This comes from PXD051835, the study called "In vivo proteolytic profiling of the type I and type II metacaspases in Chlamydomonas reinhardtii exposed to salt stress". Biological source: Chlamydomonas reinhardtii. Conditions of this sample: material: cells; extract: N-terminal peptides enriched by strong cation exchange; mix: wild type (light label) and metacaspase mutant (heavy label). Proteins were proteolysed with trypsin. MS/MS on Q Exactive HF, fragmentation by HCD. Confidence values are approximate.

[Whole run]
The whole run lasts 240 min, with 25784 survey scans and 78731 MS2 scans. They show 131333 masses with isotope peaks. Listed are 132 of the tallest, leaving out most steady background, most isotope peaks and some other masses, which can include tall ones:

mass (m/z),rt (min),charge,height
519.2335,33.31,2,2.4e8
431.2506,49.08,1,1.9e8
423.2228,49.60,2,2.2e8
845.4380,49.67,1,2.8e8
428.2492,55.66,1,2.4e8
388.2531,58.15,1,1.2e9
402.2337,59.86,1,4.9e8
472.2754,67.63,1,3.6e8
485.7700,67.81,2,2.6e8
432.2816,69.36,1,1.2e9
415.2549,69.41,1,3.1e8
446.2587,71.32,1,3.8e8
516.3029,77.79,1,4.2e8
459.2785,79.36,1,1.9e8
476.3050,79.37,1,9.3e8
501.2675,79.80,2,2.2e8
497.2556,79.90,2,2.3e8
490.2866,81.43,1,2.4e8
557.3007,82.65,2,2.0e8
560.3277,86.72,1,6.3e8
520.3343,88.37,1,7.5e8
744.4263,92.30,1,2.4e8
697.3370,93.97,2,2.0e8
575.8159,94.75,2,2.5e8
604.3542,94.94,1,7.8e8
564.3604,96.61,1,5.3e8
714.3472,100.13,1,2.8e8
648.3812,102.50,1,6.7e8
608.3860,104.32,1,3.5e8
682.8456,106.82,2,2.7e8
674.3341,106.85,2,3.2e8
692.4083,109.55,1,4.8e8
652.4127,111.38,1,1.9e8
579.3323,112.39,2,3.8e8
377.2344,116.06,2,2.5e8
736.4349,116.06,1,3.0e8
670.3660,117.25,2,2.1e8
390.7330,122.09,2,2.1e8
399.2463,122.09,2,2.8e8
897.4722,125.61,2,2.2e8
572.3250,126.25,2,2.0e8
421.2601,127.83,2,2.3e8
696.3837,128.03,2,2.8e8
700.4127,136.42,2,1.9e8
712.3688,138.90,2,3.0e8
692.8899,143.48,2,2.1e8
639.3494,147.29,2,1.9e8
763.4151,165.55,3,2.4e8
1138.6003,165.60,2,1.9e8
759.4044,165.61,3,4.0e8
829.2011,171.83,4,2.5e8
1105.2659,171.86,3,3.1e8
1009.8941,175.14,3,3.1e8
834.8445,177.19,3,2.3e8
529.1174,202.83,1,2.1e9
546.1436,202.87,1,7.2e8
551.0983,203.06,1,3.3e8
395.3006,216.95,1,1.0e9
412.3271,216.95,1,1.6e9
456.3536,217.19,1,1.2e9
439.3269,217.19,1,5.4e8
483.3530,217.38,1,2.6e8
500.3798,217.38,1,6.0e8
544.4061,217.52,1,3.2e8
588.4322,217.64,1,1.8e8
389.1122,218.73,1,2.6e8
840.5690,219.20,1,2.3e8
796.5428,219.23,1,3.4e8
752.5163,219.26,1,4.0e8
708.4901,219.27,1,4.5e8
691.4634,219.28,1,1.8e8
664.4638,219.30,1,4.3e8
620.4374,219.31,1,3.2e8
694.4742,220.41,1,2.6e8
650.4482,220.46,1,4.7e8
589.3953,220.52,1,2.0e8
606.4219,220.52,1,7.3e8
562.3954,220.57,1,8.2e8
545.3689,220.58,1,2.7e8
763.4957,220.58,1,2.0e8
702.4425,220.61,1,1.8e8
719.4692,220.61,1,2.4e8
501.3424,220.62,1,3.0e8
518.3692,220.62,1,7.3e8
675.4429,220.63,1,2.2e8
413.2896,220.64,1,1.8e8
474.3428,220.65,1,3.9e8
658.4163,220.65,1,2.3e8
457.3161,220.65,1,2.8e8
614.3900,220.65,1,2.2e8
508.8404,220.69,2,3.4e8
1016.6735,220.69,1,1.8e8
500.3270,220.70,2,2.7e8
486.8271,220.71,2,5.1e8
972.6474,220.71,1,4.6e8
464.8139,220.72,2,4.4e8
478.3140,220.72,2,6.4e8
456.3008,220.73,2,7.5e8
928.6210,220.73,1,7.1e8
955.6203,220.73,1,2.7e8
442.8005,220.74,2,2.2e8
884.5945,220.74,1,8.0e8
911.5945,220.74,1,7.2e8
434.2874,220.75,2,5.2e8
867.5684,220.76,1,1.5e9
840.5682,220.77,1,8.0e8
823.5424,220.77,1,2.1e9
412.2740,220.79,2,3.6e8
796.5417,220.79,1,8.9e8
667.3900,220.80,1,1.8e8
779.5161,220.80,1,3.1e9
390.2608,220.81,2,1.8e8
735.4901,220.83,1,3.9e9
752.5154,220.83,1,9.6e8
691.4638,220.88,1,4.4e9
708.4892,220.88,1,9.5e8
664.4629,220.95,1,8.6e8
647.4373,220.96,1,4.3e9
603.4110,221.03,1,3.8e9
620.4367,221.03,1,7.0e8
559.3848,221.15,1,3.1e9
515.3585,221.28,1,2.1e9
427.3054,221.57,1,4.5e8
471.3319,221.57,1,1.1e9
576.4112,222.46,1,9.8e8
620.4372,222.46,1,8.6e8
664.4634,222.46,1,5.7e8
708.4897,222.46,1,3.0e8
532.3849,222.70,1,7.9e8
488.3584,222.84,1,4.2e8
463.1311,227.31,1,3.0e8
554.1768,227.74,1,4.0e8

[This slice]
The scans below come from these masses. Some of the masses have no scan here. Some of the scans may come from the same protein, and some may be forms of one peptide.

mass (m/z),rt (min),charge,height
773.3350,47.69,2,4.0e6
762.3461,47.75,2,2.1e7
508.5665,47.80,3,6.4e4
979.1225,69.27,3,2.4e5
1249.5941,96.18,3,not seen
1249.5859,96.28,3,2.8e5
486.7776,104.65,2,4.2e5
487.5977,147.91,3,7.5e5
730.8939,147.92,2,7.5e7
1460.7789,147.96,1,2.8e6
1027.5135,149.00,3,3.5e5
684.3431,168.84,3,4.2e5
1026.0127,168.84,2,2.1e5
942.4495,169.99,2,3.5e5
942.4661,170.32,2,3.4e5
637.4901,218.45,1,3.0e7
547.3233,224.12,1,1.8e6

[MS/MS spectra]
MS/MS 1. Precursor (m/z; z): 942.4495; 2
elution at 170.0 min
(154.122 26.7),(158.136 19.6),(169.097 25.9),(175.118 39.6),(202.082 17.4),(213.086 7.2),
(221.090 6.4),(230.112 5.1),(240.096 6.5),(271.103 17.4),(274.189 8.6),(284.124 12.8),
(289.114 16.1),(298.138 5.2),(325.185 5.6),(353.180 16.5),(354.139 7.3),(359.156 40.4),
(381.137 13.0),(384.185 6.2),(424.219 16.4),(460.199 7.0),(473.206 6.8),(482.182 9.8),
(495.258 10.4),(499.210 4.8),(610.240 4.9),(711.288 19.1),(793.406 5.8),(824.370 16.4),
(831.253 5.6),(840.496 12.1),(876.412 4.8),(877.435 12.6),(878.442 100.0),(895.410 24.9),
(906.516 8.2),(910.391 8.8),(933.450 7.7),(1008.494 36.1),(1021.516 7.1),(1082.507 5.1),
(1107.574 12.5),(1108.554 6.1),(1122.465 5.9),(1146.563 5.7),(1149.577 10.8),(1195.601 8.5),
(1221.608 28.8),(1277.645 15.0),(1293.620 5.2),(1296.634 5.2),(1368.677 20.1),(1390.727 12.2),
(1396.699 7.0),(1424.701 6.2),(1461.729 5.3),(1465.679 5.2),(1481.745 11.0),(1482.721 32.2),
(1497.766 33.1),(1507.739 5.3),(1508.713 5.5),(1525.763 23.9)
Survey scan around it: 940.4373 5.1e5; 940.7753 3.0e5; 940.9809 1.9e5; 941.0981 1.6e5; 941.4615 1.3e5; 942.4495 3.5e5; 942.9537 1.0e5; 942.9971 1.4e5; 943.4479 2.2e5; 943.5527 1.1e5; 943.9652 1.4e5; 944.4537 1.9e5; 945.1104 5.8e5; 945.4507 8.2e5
Peak assignments: no ion series assigned
Assignment: unknown

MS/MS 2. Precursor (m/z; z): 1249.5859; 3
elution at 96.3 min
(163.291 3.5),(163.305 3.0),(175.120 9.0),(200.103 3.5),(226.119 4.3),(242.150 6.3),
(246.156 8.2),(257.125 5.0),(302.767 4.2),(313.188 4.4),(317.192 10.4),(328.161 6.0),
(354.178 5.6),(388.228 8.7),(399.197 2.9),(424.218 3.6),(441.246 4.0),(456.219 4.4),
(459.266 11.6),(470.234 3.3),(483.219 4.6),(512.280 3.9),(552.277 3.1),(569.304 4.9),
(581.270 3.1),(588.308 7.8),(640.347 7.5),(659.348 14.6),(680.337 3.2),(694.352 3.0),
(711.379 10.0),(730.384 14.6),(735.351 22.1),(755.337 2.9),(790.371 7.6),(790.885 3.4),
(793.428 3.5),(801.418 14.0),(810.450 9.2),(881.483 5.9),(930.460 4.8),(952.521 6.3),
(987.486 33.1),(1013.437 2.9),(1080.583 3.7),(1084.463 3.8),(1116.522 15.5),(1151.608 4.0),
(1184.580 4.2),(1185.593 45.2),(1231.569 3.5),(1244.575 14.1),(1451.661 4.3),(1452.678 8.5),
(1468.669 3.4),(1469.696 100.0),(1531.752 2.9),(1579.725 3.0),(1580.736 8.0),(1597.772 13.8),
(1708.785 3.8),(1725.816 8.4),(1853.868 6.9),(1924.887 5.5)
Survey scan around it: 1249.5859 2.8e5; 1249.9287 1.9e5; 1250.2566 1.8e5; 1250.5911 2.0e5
Peak assignments:
- 1469.696: y(15)
- 987.486: y(11)
- 735.351: y(15)(2+)
- 1116.522: y(12)
- 730.384: y(8)
- 659.348: y(7)
- 1244.575: y(13)
- 801.418: y(9)
- 1597.772: y(16)
- 459.266: y(5)
- 317.192: y(3)
- 711.379: b(7)
- 810.450: b(8)
- 175.120: y(1)
- 388.228: y(4)
- 1452.678: y(15)-NH3
- 1725.816: y(17)
- 246.156: y(2)
- 588.308: y(6)
- 790.371: y(16)-H2O(2+)
- 640.347: b(6)
- 1853.868: y(18)
- 952.521: b(10)
- 242.150: b(2)
- 328.161: int. QAQ
- 881.483: b(9)
- 354.178: int. QQP
- 1924.887: y(19)
- 257.125: int. QQ
- 569.304: b(5)
- 930.460: y(10)
- 483.219: int. PQQE
- 313.188: b(3)
- 456.219: int. QAQQ
- 226.119: int. QP
- 441.246: b(4)
- 1151.608: b(13)
- 1708.785: y(17)-NH3
- 1080.583: b(12)
- 424.218: b(4)-NH3
- 793.428: b(8)-NH3
- 200.103: int. QA
- 552.277: b(5)-NH3
- 694.352: b(7)-NH3
- 1579.725: y(16)-H2O
- 399.197: int. AQQA
Assignment: LQAQQAAVAAGAADGEAGNQAQQQPQQEGEAAAEAAAAR
P(correct): 0.99
From: OCRE domain-containing protein (CHLRE_04g221350v5, A0A2K3DUA0)

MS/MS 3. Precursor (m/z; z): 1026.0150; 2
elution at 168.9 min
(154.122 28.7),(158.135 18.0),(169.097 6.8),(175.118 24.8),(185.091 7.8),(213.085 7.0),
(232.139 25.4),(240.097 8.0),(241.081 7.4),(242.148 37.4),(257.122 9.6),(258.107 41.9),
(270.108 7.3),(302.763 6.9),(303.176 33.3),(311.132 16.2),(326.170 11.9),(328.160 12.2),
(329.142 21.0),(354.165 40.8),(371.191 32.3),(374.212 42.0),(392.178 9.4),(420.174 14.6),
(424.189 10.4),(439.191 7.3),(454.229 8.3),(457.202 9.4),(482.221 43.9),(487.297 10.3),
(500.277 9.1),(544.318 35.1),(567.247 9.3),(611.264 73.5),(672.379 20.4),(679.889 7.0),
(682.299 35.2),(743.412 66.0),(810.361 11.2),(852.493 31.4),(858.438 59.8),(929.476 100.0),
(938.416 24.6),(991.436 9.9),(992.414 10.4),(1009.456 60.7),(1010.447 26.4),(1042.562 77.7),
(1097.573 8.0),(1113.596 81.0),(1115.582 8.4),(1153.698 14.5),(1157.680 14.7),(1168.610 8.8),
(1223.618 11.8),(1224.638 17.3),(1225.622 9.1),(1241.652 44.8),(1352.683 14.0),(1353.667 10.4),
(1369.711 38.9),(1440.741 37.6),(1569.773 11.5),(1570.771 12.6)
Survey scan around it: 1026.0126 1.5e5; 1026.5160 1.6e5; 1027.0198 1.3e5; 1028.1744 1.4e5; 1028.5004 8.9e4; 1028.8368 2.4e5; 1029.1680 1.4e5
Peak assignments:
- 929.476: y(10)
- 1113.596: y(12)
- 1042.562: y(11)
- 611.264: b(5)
- 743.412: y(8)
- 1009.456: b(9)
- 858.438: y(9)
- 1241.652: y(13)
- 482.221: b(4)
- 374.212: y(4)
- 258.107: int. QE
- 354.165: b(3)
- 1369.711: y(14)
- 1440.741: y(15)
- 242.148: int. LQ
- 682.299: b(6)
- 544.318: y(6)
- 303.176: y(3)
- 371.191: int. ELQ
- 232.139: y(2)
- 175.118: y(1)
- 938.416: b(8)
- 329.142: int. QEA
- 672.379: y(7)
- 311.132: int. QEA-H2O
- 1352.683: y(14)-NH3
- 328.160: int. AQQ
- 326.170: a(3)
- 810.361: b(7)
- 487.297: y(5)
- 991.436: b(9)-H2O
- 257.122: int. QQ
- 457.202: int. QEAQ
- 454.229: a(4)
- 240.097: int. QE-H2O
- 241.081: b(2)
- 213.085: a(2)
Assignment: [Gln->pyro-Glu]-QELQEAQQALADAQGLAAGR
P(correct): 0.99
From: Kinesin motor domain-containing protein (CHLRE_13g588600v5, A0A2K3D0X3)

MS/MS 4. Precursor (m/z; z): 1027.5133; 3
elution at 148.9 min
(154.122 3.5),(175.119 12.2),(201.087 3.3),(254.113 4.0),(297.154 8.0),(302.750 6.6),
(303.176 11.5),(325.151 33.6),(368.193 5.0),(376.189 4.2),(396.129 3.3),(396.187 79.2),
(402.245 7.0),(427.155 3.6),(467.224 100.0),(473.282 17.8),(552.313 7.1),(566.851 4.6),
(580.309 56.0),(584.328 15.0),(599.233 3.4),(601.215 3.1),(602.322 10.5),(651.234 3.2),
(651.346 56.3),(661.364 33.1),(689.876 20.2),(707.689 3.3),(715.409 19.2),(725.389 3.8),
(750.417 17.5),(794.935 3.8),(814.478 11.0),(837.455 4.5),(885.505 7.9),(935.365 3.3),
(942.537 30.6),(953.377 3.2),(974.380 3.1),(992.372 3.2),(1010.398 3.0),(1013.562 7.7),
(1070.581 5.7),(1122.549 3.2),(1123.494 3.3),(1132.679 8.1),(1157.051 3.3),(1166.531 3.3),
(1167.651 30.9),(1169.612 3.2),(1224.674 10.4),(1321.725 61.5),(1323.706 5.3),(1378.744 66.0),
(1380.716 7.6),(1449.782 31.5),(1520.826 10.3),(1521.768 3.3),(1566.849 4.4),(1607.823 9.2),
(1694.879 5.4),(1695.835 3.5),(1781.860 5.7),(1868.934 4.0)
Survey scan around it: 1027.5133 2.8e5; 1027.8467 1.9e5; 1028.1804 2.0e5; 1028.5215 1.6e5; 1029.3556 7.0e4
Peak assignments:
- 467.224: b(6)
- 396.187: b(5)
- 1378.744: y(15)
- 1321.725: y(14)
- 651.346: b(8)
- 580.309: b(7)
- 325.151: b(4)
- 661.364: y(14)(2+)
- 1449.782: y(16)
- 1167.651: y(12)
- 942.537: y(9)
- 689.876: y(15)(2+)
- 715.409: y(6)
- 473.282: y(4)
- 750.417: b(9)
- 584.328: y(12)(2+)
- 175.119: y(1)
- 303.176: y(2)
- 814.478: y(7)
- 602.322: y(5)
- 1224.674: y(13)
- 1520.826: y(17)
- 297.154: a(4)
- 885.505: y(8)
- 1013.562: y(10)
- 552.313: a(7)
- 402.245: y(3)
- 1070.581: y(11)
- 1694.879: y(19)
- 368.193: a(5)
- 837.455: b(10)
- 254.113: b(3)
- 1868.934: y(21)
- 725.389: y(16)(2+)
- 1157.051: y(27)-H2O(2+)
- 201.087: int. EA
- 1122.549: y(26)(2+)
Assignment: [Gln->pyro-Glu]-QAAAAAIAVSSGSGSSSSSAAGPGPGAGAVLEAVQR
P(correct): 0.99
From: Uncharacterized protein (CHLRE_02g144001v5, A0A2K3E3X1)

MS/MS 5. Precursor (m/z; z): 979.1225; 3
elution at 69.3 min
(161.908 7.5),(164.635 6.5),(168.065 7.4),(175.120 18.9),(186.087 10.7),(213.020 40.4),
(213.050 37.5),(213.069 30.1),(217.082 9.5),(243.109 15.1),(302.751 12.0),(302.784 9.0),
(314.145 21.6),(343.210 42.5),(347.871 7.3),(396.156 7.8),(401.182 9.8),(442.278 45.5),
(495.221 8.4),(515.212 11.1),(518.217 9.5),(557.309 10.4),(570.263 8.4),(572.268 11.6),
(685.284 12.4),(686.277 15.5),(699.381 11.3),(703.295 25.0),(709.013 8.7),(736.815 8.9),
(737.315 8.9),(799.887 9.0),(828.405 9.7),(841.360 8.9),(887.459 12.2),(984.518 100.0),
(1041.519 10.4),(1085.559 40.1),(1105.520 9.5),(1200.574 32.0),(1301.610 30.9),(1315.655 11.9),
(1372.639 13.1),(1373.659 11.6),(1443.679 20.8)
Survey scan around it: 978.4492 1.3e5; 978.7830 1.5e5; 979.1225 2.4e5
Peak assignments:
- 984.518: y(10)
- 442.278: y(4)
- 343.210: y(3)
- 1085.559: y(11)
- 1200.574: y(12)
- 1301.610: y(13)
- 703.295: b(8)
- 314.145: b(4)
- 1443.679: y(15)
- 175.120: y(1)
- 686.277: b(8)-NH3
- 243.109: b(3)
- 685.284: b(8)-H2O
- 887.459: y(9)
- 699.381: y(7)
- 515.212: int. PSNSE
- 186.087: b(2)
- 557.309: y(5)
- 401.182: b(5)
- 217.082: int. SE
- 799.887: y(17)-NH3(2+)
Assignment: NAGASSSQPSNSETTAAATDTPSTAADVPAR at M+2
P(correct): 0.90
Close rivals: NAGASSSQPSN[Deamidated]SETTAAATDTPSTAADVPAR at M+1 [0.05]
Either deamidation, or the instrument picked a heavier isotope.
From: Uncharacterized protein (CHLRE_02g144001v5, A0A2K3E3X1)

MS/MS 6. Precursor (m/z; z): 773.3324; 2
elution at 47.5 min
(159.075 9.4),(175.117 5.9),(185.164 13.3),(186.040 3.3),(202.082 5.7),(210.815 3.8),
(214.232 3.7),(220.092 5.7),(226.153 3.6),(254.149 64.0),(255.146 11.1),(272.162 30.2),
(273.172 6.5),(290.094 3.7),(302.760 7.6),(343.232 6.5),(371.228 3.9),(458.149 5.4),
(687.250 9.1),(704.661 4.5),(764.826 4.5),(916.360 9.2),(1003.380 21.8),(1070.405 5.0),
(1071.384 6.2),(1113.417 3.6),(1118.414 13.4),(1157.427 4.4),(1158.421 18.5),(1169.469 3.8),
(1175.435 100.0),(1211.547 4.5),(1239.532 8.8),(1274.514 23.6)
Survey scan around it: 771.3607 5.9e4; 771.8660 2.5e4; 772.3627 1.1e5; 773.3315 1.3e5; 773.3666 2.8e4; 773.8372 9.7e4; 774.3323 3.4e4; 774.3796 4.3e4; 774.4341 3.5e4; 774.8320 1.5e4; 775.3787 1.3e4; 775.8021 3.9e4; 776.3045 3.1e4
Peak assignments:
- 1175.435: y(11)
- 254.149: b(3)-H2O
- 272.162: b(3)
- 1274.514: y(12)
- 1003.380: y(9)
- 1158.421: y(11)-NH3
- 1118.414: y(10)
- 159.075: b(2)
- 916.360: y(8)
- 687.250: y(6)
- 1239.532: b(12)
- 343.232: a(4)
- 220.092: y(2)
- 202.082: y(2)-H2O
- 458.149: y(4)
- 1211.547: a(12)
- 764.826: precursor-NH3(2+)
- 1157.427: y(11)-H2O
- 371.228: b(4)
- 290.094: y(3)-NH3
Assignment: ASLVGDSTQTQESNS, carrying a sodium ion in place of a proton (+21.982 Da) at an undetermined site
P(correct): 0.90
From: ATP-dependent Clp protease proteolytic subunit (clpP, P42380)

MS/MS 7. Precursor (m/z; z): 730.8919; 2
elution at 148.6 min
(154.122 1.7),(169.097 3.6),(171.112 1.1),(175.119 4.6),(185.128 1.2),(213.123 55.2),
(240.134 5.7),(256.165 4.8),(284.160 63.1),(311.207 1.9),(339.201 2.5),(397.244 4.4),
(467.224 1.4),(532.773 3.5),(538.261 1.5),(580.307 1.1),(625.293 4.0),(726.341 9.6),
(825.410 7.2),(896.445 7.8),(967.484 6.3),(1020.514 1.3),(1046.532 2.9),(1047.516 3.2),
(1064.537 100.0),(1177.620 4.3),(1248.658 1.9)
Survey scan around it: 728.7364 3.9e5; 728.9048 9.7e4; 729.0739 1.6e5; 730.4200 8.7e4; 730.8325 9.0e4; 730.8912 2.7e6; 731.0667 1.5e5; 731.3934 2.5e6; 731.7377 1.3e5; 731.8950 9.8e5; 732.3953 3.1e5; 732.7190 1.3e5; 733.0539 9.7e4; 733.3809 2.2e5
Peak assignments:
- 1064.537: y(10)
- 284.160: b(3)
- 213.123: b(2)
- 726.341: y(6)
- 896.445: y(8)
- 825.410: y(7)
- 967.484: y(9)
- 240.134: int. PAA
- 256.165: a(3)
- 175.119: y(1)
- 397.244: b(4)
- 1177.620: y(11)
- 625.293: y(5)
- 169.097: int. PA
- 532.773: y(10)(2+)
- 1047.516: y(10)-NH3
- 1046.532: y(10)-H2O
- 339.201: int. PAAV
- 1248.658: y(12)
- 538.261: y(4)
- 467.224: y(3)
- 185.128: a(2)
- 580.307: y(11)-H2O(2+)
- 171.112: int. VA
Assignment: [Acetyl]-AVALPAAVTSAYER
P(correct): 0.99
From: Methyltransferase (CHLRE_12g500500v5, A0A2K3D3B1)

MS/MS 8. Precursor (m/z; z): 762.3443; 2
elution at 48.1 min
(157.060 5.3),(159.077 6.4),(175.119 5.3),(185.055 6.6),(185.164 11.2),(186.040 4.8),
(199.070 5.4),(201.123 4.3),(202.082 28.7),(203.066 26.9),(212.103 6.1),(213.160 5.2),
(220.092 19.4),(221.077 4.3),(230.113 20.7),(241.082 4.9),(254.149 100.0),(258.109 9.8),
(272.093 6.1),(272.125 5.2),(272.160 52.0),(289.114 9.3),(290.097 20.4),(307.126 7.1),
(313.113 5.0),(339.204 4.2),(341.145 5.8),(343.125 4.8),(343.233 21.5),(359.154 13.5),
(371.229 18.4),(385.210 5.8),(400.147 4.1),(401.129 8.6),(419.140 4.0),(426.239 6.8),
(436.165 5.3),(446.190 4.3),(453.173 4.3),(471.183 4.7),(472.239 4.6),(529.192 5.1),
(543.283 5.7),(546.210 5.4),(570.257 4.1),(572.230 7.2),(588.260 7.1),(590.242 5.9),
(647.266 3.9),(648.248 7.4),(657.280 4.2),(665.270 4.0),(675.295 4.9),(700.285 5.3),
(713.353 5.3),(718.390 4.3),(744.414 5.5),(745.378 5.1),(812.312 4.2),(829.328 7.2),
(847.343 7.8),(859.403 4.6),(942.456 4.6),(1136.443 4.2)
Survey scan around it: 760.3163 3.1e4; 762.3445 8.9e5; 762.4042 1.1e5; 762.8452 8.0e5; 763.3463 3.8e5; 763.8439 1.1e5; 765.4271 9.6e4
Against scan 6, the neutral mass is about 21.98 Da lighter. Recurring here: scan 6's b(2), b(3), b(4) and y(2). Shifted by that mass: scan 6's y(4) to 436.165, y(6) to 665.270.
Peak assignments:
- 254.149: b(3)-H2O
- 272.160: b(3)
- 202.082: y(2)-H2O
- 203.066: y(2)-NH3
- 343.233: a(4)
- 230.113: int. TQ
- 290.097: y(3)-NH3
- 220.092: y(2)
- 371.229: b(4)
- 359.154: int. TQE
- 185.164: int. LV-CO
- 258.109: int. QE
- 289.114: y(3)-H2O
- 648.248: y(6)-NH3
- 307.126: y(3)
- 159.077: b(2)
- 212.103: int. TQ-H2O
- 385.210: int. LVGD
- 341.145: int. TQE-H2O
- 543.283: b(6)
- 546.210: y(5)-H2O
- 713.353: b(8)-H2O
- 436.165: y(4)
- 272.125: int. VGD
- 213.160: int. LV
- 859.403: b(9)
- 942.456: b(10)-H2O
- 446.190: int. TQES
- 201.123: int. SL
- 1136.443: y(11)-NH3
- 665.270: y(6)
- 419.140: y(4)-NH3
- 647.266: y(6)-H2O
Assignment: ASLVGDSTQTQESNS
P(correct): 0.99
From: ATP-dependent Clp protease proteolytic subunit (clpP, P42380)

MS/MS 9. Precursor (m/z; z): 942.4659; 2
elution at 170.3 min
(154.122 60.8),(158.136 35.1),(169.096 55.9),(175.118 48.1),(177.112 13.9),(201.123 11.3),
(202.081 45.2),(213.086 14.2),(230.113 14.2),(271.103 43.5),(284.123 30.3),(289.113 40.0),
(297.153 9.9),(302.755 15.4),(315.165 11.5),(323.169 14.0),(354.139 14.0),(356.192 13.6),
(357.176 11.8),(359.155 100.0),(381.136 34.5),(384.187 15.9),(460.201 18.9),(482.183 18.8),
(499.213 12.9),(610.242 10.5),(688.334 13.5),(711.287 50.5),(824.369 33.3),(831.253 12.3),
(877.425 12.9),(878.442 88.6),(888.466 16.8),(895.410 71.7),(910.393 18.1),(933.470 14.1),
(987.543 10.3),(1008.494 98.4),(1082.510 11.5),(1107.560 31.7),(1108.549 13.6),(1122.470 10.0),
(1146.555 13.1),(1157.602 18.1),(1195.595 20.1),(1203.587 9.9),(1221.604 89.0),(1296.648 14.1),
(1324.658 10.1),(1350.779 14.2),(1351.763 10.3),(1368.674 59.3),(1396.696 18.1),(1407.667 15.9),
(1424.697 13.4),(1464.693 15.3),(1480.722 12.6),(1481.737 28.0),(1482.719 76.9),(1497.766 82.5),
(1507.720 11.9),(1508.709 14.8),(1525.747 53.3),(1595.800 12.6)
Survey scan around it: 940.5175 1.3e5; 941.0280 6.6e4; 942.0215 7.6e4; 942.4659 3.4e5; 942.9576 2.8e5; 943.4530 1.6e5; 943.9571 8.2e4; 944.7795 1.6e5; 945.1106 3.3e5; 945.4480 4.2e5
Peak assignments: no ion series assigned
Assignment: not identified

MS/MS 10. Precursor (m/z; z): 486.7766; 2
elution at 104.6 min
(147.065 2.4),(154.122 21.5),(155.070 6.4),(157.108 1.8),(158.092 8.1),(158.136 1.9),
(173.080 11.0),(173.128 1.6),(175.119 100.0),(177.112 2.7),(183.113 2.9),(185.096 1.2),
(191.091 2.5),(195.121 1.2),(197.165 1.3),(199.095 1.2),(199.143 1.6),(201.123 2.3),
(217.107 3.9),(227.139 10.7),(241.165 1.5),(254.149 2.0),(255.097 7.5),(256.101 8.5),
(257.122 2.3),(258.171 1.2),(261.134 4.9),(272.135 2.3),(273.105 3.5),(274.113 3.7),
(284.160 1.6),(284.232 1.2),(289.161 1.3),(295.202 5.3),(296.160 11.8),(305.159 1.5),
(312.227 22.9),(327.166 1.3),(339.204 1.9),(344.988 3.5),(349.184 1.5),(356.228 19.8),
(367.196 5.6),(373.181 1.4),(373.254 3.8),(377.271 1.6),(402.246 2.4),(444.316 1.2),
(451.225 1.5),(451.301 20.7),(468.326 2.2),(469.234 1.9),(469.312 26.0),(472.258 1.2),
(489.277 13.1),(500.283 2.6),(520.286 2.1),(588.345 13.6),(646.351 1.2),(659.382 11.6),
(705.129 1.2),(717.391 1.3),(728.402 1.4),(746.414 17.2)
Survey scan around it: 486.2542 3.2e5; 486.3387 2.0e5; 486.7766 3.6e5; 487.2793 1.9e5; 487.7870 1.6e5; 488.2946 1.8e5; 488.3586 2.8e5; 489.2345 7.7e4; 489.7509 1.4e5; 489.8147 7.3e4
Peak assignments:
- 175.119: y(1)
- 746.414: y(7)
- 588.345: y(5)
- 489.277: y(4)
- 296.160: b(3)-H2O
- 659.382: y(6)
- 227.139: b(2)
- 158.092: y(1)-NH3
- 367.196: b(4)-H2O
- 183.113: int. LS-H2O
- 402.246: y(3)
- 272.135: y(2)-NH3
- 201.123: int. LS
- 157.108: y(1)-H2O
- 173.128: int. LS-CO
- 199.143: a(2)
- 728.402: y(7)-H2O
- 289.161: y(2)
Assignment: [Acetyl]-ALSAVSINR
P(correct): 0.99
From: UBC core domain-containing protein (CHLRE_13g570300v5, A0A2K3CZL5)

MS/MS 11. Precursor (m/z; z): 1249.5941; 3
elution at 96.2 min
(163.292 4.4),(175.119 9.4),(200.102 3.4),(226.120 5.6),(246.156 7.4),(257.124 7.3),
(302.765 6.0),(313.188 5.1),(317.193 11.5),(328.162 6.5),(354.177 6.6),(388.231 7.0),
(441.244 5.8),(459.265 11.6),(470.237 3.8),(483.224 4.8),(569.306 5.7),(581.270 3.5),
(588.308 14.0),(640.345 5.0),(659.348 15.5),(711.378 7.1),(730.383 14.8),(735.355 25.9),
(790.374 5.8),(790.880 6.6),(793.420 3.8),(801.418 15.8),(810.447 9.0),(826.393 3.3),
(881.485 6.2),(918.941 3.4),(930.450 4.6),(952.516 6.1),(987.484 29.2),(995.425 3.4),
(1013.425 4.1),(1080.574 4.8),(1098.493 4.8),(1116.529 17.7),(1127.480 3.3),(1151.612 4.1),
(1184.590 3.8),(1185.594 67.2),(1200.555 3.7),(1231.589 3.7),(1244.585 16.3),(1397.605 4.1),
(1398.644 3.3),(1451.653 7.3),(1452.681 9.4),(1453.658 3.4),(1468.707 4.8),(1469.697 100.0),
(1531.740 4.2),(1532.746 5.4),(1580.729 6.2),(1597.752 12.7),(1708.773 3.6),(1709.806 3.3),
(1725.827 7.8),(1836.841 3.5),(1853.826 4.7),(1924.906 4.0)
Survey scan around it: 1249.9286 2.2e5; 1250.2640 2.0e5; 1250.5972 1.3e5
The same precursor as scan 2 and at about the same time. Shared peaks include that scan's y(11), y(12), y(13), y(15), y(15)(2+), y(16), y(17) and y(19).
Peak assignments:
- 1469.697: y(15)
- 987.484: y(11)
- 735.355: y(15)(2+)
- 1116.529: y(12)
- 1244.585: y(13)
- 801.418: y(9)
- 659.348: y(7)
- 730.383: y(8)
- 588.308: y(6)
- 1597.752: y(16)
- 459.265: y(5)
- 317.193: y(3)
- 175.119: y(1)
- 810.447: b(8)
- 1725.827: y(17)
- 246.156: y(2)
- 257.124: int. QQ
- 711.378: b(7)
- 388.231: y(4)
- 790.880: y(16)-NH3(2+)
- 354.177: int. QQP
- 328.162: int. QAQ
- 881.485: b(9)
- 1580.729: y(16)-NH3
- 952.516: b(10)
- 790.374: y(16)-H2O(2+)
- 441.244: b(4)
- 569.306: b(5)
- 226.120: int. QP
- 313.188: b(3)
- 640.345: b(6)
- 1080.574: b(12)
- 930.450: y(10)
- 1151.612: b(13)
- 1924.906: y(19)
- 793.420: b(8)-NH3
- 1708.773: y(17)-NH3
- 1836.841: y(18)-NH3
- 918.941: y(18)-NH3(2+)
- 200.102: int. QA
Assignment: LQAQQAAVAAGAADGEAGNQAQQQPQQEGEAAAEAAAAR
P(correct): 0.99
From: OCRE domain-containing protein (CHLRE_04g221350v5, A0A2K3DUA0)

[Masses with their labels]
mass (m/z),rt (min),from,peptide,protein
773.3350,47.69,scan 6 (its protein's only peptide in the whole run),"ASLVGDSTQTQESNS plus a sodium ion in place of a proton (+21.982 Da), site not determined",clpP (rests on one peptide)
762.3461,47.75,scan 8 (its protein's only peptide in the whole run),ASLVGDSTQTQESNS,clpP (rests on one peptide)
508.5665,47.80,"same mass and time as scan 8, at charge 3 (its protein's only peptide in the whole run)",ASLVGDSTQTQESNS,clpP (rests on one peptide)
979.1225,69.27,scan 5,NAGASSSQPSNSETTAAATDTPSTAADVPAR at M+2,Uncharacterized protein (A0A2K3E3X1)
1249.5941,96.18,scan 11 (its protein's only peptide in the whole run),LQAQQAAVAAGAADGEAGNQAQQQPQQEGEAAAEAAAAR,OCRE domain-containing protein (A0A2K3DUA0) (rests on one peptide)
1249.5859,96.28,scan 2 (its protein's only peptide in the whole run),LQAQQAAVAAGAADGEAGNQAQQQPQQEGEAAAEAAAAR,OCRE domain-containing protein (A0A2K3DUA0) (rests on one peptide)
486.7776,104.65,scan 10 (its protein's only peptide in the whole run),[Acetyl]-ALSAVSINR,UBC core domain-containing protein (A0A2K3CZL5) (rests on one peptide)
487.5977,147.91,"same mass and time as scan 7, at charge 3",[Acetyl]-AVALPAAVTSAYER,Methyltransferase (A0A2K3D3B1)
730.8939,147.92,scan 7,[Acetyl]-AVALPAAVTSAYER,Methyltransferase (A0A2K3D3B1)
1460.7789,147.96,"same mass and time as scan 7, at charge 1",[Acetyl]-AVALPAAVTSAYER,Methyltransferase (A0A2K3D3B1)
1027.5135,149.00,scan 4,[Gln->pyro-Glu]-QAAAAAIAVSSGSGSSSSSAAGPGPGAGAVLEAVQR,Uncharacterized protein (A0A2K3E3X1)
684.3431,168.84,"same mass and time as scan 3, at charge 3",[Gln->pyro-Glu]-QELQEAQQALADAQGLAAGR,Kinesin motor domain-containing protein (A0A2K3D0X3)
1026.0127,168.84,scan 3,[Gln->pyro-Glu]-QELQEAQQALADAQGLAAGR,Kinesin motor domain-containing protein (A0A2K3D0X3)
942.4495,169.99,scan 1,unlabelled,-
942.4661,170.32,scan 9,unlabelled,-
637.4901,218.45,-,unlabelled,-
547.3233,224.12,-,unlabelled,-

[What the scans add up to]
- Scans 4 and 5: 2 peptides of Uncharacterized protein (CHLRE_02g144001v5, A0A2K3E3X1). These scans cover residues 107-137 and 843-878 of its 1303 residues.